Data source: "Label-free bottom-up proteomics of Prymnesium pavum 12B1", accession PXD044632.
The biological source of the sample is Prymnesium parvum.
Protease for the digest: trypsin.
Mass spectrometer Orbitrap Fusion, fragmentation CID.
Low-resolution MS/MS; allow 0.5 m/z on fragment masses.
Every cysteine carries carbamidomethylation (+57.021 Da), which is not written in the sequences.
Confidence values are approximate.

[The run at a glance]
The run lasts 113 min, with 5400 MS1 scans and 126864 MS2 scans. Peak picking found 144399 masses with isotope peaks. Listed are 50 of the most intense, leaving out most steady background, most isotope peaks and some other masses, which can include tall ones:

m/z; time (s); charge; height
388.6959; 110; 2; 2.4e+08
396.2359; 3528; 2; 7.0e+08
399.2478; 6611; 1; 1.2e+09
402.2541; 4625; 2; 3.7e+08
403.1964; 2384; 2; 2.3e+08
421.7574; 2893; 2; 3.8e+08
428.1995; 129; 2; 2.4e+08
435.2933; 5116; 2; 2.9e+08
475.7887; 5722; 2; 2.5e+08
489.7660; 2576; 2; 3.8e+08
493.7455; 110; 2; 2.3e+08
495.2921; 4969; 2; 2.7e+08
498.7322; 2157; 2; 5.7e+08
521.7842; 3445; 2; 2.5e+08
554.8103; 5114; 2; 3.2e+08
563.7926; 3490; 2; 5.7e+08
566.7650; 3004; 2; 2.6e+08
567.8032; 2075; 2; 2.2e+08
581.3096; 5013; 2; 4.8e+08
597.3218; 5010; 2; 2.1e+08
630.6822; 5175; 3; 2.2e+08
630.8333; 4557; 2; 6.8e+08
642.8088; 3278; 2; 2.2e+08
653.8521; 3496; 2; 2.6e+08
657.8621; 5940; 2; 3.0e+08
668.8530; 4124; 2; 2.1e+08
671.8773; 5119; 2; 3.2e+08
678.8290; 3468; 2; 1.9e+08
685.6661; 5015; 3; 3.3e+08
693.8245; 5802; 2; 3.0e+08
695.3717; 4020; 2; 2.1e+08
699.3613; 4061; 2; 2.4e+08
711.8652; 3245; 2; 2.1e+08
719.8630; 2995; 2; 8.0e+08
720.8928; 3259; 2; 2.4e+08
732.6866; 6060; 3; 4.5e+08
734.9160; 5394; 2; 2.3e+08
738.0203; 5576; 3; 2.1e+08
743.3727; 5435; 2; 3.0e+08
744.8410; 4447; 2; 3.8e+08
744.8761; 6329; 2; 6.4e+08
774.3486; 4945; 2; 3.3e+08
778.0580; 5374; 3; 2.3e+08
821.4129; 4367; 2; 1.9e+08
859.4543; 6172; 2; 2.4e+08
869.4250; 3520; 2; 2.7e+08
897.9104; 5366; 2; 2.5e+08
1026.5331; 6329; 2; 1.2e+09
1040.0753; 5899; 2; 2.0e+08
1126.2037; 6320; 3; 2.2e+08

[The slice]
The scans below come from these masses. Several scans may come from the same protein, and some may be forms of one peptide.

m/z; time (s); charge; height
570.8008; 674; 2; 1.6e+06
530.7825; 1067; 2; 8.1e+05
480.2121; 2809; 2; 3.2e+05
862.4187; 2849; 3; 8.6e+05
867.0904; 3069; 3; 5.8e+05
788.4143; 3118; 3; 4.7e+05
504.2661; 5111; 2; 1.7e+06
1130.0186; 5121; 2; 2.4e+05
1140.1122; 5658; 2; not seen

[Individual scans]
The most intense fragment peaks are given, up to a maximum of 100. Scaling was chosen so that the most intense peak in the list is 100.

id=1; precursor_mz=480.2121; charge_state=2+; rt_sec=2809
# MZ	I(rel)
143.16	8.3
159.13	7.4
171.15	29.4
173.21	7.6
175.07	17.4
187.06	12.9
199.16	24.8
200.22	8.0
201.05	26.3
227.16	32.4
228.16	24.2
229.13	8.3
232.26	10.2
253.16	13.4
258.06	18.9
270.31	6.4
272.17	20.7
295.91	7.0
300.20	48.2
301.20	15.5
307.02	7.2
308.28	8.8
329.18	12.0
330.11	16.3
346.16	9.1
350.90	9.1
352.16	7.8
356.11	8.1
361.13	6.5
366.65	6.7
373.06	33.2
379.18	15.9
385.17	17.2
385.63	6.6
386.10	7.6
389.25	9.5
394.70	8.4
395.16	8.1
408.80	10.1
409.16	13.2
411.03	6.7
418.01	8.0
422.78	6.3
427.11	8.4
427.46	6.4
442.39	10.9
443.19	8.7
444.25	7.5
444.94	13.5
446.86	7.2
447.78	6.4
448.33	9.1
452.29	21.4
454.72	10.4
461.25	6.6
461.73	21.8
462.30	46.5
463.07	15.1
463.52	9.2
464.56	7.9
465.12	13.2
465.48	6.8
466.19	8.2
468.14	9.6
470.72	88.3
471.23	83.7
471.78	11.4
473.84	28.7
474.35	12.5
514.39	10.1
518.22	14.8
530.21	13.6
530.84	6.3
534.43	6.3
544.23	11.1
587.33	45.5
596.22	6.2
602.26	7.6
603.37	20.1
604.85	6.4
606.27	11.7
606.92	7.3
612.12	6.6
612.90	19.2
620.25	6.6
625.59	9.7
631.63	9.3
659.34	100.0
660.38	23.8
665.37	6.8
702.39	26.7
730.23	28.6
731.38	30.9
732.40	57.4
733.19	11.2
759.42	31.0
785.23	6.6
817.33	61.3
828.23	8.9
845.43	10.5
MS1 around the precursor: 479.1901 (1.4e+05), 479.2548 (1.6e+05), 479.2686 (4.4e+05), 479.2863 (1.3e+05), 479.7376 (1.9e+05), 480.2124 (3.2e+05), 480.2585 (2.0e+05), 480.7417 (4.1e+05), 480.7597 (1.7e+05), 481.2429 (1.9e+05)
Annotation:
175.07: y1 +R
587.33: y4 +PWE
702.39: y5 +D
817.33: y6 +D
444.94: y7^2+ +A
143.16: b2 +AA
258.06: b3 +D
373.06: b4 +D
785.23: b7 +PWE
470.72: prec-H2O^2+
159.13: imm W
Suggested sequence: AADDPWER
Estimated probability: 60%
Close rivals: another sequence or form (confidence 40%)

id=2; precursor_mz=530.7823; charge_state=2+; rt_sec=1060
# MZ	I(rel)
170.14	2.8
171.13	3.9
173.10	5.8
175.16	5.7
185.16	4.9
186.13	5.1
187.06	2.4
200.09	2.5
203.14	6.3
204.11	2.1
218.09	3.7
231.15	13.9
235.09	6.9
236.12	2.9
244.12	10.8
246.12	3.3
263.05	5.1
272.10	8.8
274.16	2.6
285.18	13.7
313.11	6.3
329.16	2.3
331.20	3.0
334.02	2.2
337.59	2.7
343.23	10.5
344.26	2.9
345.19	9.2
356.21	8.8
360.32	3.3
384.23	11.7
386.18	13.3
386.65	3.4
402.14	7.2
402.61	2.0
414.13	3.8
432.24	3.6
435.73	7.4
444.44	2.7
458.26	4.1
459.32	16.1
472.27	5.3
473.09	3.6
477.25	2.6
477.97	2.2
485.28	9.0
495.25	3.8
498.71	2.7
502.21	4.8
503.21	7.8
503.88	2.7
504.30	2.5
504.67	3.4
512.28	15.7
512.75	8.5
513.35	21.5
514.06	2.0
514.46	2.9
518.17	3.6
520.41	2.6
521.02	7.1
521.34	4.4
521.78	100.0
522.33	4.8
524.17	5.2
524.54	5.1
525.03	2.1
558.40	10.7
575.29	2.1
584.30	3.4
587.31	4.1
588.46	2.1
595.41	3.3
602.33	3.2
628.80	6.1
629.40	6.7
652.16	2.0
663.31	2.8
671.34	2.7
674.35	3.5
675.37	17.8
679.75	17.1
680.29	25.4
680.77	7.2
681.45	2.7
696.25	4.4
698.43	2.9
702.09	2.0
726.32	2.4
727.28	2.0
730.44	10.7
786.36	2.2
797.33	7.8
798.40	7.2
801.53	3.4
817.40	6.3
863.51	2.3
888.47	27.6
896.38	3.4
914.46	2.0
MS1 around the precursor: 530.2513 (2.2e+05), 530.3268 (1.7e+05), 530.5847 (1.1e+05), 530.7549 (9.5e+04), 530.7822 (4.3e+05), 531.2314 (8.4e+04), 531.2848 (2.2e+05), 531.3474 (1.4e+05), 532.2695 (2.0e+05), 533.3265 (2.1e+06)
Annotation:
244.12: y2 +PK
345.19: y3 +T
402.14: y4 +G
459.32: y5 +G
558.40: y6 +V
629.40: y7 +A
730.44: y8 +T
801.53: y9 +A
888.47: y10 +S
173.10: b2 +TA
331.20: b4 +SA
432.24: b5 +T
503.21: b6 +A
602.33: b7 +V
817.40: b10 +GGT
914.46: b11 +P
384.23: y4-H2O
313.11: b4-H2O
485.28: b6-H2O
584.30: b7-H2O
698.43: b9-H2O
521.78: prec-H2O^2+
Suggested sequence: TASATAVGGTPK
Estimated probability: 99%

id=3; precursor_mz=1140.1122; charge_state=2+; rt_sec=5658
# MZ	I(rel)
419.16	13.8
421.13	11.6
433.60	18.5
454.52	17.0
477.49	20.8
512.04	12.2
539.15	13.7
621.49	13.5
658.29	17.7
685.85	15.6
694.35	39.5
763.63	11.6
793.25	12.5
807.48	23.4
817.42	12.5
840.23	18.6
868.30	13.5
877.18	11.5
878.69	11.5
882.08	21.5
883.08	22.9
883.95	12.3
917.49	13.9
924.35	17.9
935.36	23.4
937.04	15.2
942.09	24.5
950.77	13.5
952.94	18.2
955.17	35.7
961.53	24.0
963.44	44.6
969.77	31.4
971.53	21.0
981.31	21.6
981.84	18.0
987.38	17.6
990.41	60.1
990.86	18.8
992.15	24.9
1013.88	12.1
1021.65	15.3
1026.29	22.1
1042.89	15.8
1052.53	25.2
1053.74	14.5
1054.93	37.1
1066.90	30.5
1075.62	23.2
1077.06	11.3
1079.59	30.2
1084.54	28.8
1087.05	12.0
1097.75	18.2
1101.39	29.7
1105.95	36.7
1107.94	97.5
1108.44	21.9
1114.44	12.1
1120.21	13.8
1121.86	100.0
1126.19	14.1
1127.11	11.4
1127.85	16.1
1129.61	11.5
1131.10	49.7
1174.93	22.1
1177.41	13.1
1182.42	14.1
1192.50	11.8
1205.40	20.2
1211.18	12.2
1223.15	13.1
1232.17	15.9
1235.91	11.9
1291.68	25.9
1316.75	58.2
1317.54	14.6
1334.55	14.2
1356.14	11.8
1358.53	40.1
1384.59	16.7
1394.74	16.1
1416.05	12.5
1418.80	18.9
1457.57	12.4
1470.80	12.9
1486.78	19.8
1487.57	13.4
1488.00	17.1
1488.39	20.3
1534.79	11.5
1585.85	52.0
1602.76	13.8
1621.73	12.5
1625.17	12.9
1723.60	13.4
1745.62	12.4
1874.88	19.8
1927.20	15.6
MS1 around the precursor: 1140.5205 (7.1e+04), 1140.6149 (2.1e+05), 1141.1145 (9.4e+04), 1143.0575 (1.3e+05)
Annotation:
694.35: y6
1316.75: y14
955.17: y20^2+
990.41: y21^2+ +A
1054.93: y22^2+ +E
539.15: b6
963.44: b10
1486.78: b17
1585.85: b18 +V
917.49: y9-H2O
935.36: y9 or a10
1131.10: prec-H2O^2+
Suggested sequence: AVEAPAPEVVPVGGAAAVPSYLSK
Estimated probability: 75%
Close rivals: another sequence or form (confidence 25%)

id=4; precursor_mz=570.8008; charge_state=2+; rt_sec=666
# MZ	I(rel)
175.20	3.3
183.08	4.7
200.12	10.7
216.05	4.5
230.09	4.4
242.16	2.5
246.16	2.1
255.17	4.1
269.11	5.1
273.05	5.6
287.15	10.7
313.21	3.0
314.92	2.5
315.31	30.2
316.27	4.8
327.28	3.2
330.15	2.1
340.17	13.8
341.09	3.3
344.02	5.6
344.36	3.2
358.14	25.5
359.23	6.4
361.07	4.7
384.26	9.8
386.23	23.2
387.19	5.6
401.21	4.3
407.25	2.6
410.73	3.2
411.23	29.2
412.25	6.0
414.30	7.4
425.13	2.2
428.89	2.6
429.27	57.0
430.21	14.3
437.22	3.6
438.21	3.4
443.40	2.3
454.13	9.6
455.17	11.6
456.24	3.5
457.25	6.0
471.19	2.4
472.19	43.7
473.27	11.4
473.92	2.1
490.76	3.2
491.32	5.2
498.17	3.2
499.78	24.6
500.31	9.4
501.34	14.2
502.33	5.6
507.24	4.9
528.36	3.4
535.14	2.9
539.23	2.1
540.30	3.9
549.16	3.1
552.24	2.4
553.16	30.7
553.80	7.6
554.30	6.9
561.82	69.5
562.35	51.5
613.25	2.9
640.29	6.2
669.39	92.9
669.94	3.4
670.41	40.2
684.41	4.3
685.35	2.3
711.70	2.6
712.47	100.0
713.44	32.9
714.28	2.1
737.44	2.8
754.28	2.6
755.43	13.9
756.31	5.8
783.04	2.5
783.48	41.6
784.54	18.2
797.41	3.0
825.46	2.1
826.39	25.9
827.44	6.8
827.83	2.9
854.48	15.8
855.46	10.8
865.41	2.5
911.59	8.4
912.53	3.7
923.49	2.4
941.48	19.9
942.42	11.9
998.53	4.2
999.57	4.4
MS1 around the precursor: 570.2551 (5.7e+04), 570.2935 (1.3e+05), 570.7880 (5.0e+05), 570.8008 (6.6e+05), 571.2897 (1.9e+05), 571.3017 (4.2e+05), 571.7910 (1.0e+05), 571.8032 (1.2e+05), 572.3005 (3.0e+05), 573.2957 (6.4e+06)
Annotation:
315.31: y3 +PAK
386.23: y4 +A
457.25: y5 +A
528.36: y6 +A
712.47: y8 +P[Oxidation]A
783.48: y9 +A
854.48: y10 +A
911.59: y11 +G
998.53: y12 +S
499.78: y12^2+
230.09: b3 +AAS
287.15: b4 +G
358.14: b5 +A
429.27: b6 +A
613.25: b8 +P[Oxidation]A
684.41: b9 +A
755.43: b10 +A
826.39: b11 +A
923.49: b12 +P
200.12: y2-H2O
269.11: b4-H2O
340.17: b5-H2O
411.23: b6-H2O
737.44: b10-H2O
401.21: a6
561.82: prec-H2O^2+
359.23: b5 M+1
387.19: y4 M+1
430.21: b6 M+1
685.35: b9 M+1
713.44: y8 M+1
756.31: b10 M+1
784.54: y9 M+1
827.44: b11 M+1
855.46: y10 M+1
912.53: y11 M+1
Suggested sequence: AASGAAP[Oxidation]AAAAPAK
Estimated probability: 75%
Close rivals: another sequence or form (confidence 25%)

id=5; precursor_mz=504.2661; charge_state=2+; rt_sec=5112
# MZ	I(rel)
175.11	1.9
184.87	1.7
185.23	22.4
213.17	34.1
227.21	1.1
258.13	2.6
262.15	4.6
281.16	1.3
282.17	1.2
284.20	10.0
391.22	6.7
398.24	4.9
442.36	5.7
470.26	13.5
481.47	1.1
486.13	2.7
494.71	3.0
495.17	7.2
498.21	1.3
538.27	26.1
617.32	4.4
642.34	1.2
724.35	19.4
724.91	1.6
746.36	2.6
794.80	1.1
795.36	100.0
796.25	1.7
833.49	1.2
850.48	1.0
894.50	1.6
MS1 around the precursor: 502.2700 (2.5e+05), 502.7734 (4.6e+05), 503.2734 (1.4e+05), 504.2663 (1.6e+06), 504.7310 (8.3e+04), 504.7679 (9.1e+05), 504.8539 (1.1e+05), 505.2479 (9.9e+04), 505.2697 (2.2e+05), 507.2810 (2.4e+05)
Annotation:
175.11: y1 +R
262.15: y2 +S
391.22: y3 +E
538.27: y4 +F
724.35: y5 +W
795.36: y6 +A
398.24: y6^2+
213.17: b2 +LV
284.20: b3 +A
470.26: b4 +W
617.32: b5 +F
746.36: b6 +E
185.23: a2
442.36: a4
495.17: prec-H2O^2+
796.25: y6 M+1
Suggested sequence: LVAWFESR
Estimated probability: 99%

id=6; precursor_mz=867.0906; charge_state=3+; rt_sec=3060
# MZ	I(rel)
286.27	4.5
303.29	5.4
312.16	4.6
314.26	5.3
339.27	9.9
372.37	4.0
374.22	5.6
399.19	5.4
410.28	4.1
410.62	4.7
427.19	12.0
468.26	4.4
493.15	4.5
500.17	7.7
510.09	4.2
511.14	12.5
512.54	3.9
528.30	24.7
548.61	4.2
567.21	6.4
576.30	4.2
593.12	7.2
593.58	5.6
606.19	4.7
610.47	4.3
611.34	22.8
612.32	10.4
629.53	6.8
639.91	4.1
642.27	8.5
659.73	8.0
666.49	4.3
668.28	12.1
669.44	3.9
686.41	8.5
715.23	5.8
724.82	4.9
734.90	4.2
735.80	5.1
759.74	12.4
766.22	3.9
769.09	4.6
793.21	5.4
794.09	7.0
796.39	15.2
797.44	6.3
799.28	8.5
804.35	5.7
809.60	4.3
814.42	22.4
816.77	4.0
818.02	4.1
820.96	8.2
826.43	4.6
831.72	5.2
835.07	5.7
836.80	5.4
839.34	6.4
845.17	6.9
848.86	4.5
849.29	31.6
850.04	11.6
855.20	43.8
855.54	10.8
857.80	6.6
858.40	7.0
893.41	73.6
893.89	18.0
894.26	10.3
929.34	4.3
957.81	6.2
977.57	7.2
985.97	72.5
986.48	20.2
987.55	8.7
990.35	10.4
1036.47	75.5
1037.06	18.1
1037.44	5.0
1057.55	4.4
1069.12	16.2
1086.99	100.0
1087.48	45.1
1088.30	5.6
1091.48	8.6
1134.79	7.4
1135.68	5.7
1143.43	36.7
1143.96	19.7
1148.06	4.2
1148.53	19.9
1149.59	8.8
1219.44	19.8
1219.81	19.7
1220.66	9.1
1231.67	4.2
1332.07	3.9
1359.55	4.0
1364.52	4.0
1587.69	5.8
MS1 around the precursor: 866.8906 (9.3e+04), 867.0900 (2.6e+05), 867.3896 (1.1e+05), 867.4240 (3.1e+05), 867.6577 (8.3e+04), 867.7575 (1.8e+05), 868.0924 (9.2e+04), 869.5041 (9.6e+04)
Annotation:
759.74: y15^2+
809.60: y16^2+ +V
845.17: y17^2+ +A
985.97: y20^2+ +GQP
1036.47: y21^2+ +T
1086.99: y22^2+ +T
1143.43: y23^2+ +L
314.26: b4
427.19: b5 +L
528.30: b6 +T
629.53: b7 +T
686.41: b8 +G
410.28: b5-NH3
511.14: b6-NH3
849.29: b19-H2O^2+
611.34: b7-H2O or y5-NH3
668.28: b8-H2O or y6-NH3
796.39: b9-H2O or y7-H2O
814.42: y7 or b9
893.41: y18^2+ or b20^2+
Suggested sequence: GGAQLTTGQPAVSTGSTAEAEGERPAR
Estimated probability: 90%

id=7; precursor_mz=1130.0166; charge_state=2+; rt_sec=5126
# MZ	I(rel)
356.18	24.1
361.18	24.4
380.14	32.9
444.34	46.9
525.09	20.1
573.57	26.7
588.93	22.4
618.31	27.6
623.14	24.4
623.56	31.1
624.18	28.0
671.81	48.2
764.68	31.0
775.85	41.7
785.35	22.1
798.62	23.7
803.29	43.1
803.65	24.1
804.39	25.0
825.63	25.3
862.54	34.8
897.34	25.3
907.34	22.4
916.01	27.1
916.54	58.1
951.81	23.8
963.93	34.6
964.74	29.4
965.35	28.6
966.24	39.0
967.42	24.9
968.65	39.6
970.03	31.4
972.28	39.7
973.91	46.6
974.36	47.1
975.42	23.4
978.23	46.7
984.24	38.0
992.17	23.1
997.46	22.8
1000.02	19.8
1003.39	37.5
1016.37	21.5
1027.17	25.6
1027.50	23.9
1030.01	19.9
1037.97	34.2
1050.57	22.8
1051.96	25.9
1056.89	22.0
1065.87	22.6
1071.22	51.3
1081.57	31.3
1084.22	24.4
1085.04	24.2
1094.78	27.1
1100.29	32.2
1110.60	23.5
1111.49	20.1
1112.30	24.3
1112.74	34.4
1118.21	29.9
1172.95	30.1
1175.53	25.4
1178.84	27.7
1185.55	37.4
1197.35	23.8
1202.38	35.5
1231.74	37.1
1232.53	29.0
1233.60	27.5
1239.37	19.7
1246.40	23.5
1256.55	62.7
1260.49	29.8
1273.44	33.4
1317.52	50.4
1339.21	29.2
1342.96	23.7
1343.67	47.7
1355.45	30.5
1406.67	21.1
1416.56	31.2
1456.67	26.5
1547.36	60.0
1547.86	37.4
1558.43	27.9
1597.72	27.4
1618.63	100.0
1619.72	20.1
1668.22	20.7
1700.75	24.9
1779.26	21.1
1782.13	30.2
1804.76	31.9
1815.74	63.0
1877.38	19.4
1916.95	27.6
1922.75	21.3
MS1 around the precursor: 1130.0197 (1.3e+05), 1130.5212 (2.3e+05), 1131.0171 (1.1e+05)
Annotation:
444.34: y4
803.29: y7 +DDE
916.54: y8 +L
1003.39: y9 +S
1317.52: y12 +WGA
1618.63: y15 +ADD
1804.76: y17 +SV
1185.55: b11
1256.55: b12 +A
1343.67: b13 +S
1456.67: b14 +L
1815.74: b17 +DDE
785.35: y7-H2O
1619.72: y15 M+1
Suggested sequence: VVQQSVADDWGASLDDEPEAK
Estimated probability: 99%

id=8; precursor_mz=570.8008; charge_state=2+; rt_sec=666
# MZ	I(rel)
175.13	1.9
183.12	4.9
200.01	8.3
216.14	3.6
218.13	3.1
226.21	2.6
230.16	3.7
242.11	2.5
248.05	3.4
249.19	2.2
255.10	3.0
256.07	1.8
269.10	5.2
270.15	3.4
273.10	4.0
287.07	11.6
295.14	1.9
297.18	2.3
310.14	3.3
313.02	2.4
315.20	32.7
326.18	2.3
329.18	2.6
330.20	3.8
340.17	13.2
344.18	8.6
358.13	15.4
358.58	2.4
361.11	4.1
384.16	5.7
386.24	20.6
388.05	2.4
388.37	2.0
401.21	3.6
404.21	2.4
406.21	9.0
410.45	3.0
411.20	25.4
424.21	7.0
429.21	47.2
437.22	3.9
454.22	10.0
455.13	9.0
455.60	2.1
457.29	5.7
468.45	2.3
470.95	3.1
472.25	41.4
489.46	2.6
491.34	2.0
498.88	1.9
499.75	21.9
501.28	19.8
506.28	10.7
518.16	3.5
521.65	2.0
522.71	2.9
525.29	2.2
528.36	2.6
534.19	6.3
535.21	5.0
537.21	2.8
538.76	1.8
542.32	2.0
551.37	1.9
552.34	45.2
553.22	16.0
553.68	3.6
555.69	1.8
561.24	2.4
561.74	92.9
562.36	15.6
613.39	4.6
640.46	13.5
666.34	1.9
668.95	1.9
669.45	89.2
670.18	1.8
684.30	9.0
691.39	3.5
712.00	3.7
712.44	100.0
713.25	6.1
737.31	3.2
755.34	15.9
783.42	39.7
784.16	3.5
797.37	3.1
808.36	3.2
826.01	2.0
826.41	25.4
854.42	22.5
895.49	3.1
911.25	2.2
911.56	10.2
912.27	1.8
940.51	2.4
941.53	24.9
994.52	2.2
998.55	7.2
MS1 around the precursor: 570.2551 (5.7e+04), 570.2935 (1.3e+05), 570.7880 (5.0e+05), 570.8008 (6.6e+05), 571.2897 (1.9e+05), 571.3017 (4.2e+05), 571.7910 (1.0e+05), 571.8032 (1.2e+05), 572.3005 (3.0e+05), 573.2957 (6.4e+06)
Annotation:
218.13: y2 +AK
315.20: y3 +P
386.24: y4 +A
457.29: y5 +A
528.36: y6 +A
712.44: y8 +P[Oxidation]A
783.42: y9 +A
854.42: y10 +A
911.56: y11 +G
998.55: y12 +S
499.75: y12^2+
230.16: b3 +AAS
287.07: b4 +G
358.13: b5 +A
429.21: b6 +A
542.32: b7 +P[Oxidation]
613.39: b8 +A
684.30: b9 +A
755.34: b10 +A
826.41: b11 +A
994.52: b13 +PA
297.18: y3-H2O
269.10: b4-H2O
340.17: b5-H2O
411.20: b6-H2O
666.34: b9-H2O
737.31: b10-H2O
808.36: b11-H2O
330.20: a5
401.21: a6
895.49: a12
561.74: prec-H2O^2+
713.25: y8 M+1
Suggested sequence: AASGAAP[Oxidation]AAAAPAK
Estimated probability: 90%

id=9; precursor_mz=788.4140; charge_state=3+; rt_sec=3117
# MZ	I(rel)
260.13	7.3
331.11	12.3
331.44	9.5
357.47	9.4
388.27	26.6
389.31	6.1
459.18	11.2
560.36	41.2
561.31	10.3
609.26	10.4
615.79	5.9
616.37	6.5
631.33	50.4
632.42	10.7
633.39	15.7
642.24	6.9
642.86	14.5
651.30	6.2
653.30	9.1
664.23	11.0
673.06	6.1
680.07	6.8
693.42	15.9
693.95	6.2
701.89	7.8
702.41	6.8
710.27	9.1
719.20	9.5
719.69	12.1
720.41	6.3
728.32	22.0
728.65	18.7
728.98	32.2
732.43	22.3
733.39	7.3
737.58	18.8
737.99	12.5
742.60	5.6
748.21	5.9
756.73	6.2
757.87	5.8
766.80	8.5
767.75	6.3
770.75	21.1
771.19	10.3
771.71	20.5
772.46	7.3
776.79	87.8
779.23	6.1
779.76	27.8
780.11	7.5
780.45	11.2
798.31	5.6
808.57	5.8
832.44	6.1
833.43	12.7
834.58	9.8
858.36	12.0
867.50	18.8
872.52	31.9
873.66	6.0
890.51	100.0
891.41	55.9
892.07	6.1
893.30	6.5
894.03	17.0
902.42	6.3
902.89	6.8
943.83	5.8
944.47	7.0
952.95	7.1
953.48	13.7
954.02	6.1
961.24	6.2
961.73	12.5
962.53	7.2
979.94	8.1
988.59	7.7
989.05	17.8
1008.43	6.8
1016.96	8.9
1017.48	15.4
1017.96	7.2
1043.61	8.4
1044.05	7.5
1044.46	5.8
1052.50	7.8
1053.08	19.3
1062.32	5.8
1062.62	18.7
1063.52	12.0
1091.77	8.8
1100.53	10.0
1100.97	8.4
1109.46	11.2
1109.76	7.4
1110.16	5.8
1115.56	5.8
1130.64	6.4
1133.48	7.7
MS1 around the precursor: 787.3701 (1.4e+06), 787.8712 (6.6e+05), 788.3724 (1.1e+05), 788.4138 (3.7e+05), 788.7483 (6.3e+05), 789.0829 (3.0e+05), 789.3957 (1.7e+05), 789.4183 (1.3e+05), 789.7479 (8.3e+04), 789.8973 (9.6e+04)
Annotation:
260.13: y2 +LK
331.11: y3 +A
388.27: y4 +G
459.18: y5 +A
560.36: y6 +T
732.43: y8 +TA
833.43: y9 +T
890.51: y10 +G
1062.62: y12 +TA
653.30: y15^2+ +ATA
728.32: b7
615.79: b13^2+
651.30: b14^2+ +A
701.89: b15^2+ +T
737.58: b16^2+ +A
953.48: b21^2+
988.59: b22^2+ +A
1017.48: b23^2+ +G
1052.50: b24^2+ +A
872.52: y10-H2O
1043.61: b24-H2O^2+
631.33: b6 or y7
389.31: y4 M+1
561.31: y6 M+1
733.39: y8 M+1
873.66: y10-H2O M+1
891.41: y10 M+1
1063.52: y12 M+1
Suggested sequence: KVNTTSPTTGAATATAGTTATAGALK
Estimated probability: 99%

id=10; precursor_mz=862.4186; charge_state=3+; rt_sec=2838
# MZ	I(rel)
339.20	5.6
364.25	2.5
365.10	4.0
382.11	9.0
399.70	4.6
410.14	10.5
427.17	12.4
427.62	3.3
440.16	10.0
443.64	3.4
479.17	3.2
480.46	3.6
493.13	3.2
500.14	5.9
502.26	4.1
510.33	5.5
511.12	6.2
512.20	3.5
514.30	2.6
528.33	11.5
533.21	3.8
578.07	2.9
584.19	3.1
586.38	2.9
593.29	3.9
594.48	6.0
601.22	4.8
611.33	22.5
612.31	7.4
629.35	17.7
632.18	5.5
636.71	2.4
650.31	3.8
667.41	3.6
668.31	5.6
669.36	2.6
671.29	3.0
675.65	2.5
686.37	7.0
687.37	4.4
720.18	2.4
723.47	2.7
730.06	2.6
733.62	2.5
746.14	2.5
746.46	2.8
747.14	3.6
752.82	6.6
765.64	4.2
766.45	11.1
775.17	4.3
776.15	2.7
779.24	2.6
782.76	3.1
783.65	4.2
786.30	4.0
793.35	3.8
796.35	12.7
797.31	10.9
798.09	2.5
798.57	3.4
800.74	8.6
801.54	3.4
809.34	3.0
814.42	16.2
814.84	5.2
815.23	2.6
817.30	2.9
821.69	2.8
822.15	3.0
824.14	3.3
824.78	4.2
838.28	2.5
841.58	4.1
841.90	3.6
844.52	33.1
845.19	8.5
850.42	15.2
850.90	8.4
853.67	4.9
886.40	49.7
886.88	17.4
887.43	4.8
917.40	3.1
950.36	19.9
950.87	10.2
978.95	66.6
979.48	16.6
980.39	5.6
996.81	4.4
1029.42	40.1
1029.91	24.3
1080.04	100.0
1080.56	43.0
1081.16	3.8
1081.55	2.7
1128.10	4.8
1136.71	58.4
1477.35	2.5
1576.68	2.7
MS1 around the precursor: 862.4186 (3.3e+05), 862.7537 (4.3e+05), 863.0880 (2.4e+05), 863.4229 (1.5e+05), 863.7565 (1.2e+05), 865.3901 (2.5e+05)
Annotation:
752.82: y15^2+
950.36: y19^2+
978.95: y20^2+ +G
1029.42: y21^2+ +T
1080.04: y22^2+ +T
1136.71: y23^2+ +L
800.74: y24^3+ +Q
427.17: b5
528.33: b6 +T
629.35: b7 +T
686.37: b8 +G
850.90: b19^2+
667.41: y6-H2O
410.14: b5-NH3
611.33: b7-H2O or y5-NH3
796.35: b9-H2O or y7-H2O
814.42: y7 or b9
886.40: y18^2+ or b20^2+
Suggested sequence: GGAQLTTGQPAVSTGSTGEAEGERPAR
Estimated probability: 90%

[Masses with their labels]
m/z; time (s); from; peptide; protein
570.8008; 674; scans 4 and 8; AASGAAP[Oxidation]AAAAPAK; Uncharacterized protein (A0AB34JBU8)
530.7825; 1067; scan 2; TASATAVGGTPK; Arf-GAP domain-containing protein (A0AB34IL59)
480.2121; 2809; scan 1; AADDPWER (uncertain); Arf-GAP domain-containing protein (A0AB34IL59), if the peptide is right
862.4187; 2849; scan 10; GGAQLTTGQPAVSTGSTGEAEGERPAR; Uncharacterized protein (A0AB34JBU8)
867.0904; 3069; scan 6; GGAQLTTGQPAVSTGSTAEAEGERPAR; Uncharacterized protein (A0AB34JBU8)
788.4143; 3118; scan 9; KVNTTSPTTGAATATAGTTATAGALK; Arf-GAP domain-containing protein (A0AB34IL59)
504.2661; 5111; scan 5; LVAWFESR; Uncharacterized protein (A0AB34JBU8)
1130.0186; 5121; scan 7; VVQQSVADDWGASLDDEPEAK; Arf-GAP domain-containing protein (A0AB34IL59)
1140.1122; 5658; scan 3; AVEAPAPEVVPVGGAAAVPSYLSK (uncertain); Arf-GAP domain-containing protein (A0AB34IL59), if the peptide is right

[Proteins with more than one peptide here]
- Scans 2, 7 and 9: 3 peptides of Arf-GAP domain-containing protein (AB1Y20_011193, A0AB34IL59). These scans cover residues 198-223, 373-384 and 520-540 of its 720 residues. Scans 1 and 3 may belong here too.
- Scans 5, 6, 8 and 10: 4 peptides of Uncharacterized protein (AB1Y20_002960, A0AB34JBU8). These scans cover residues 173-180, 184-197, 221-247 and 437-463 of its 952 residues. Scan 4 may belong here too.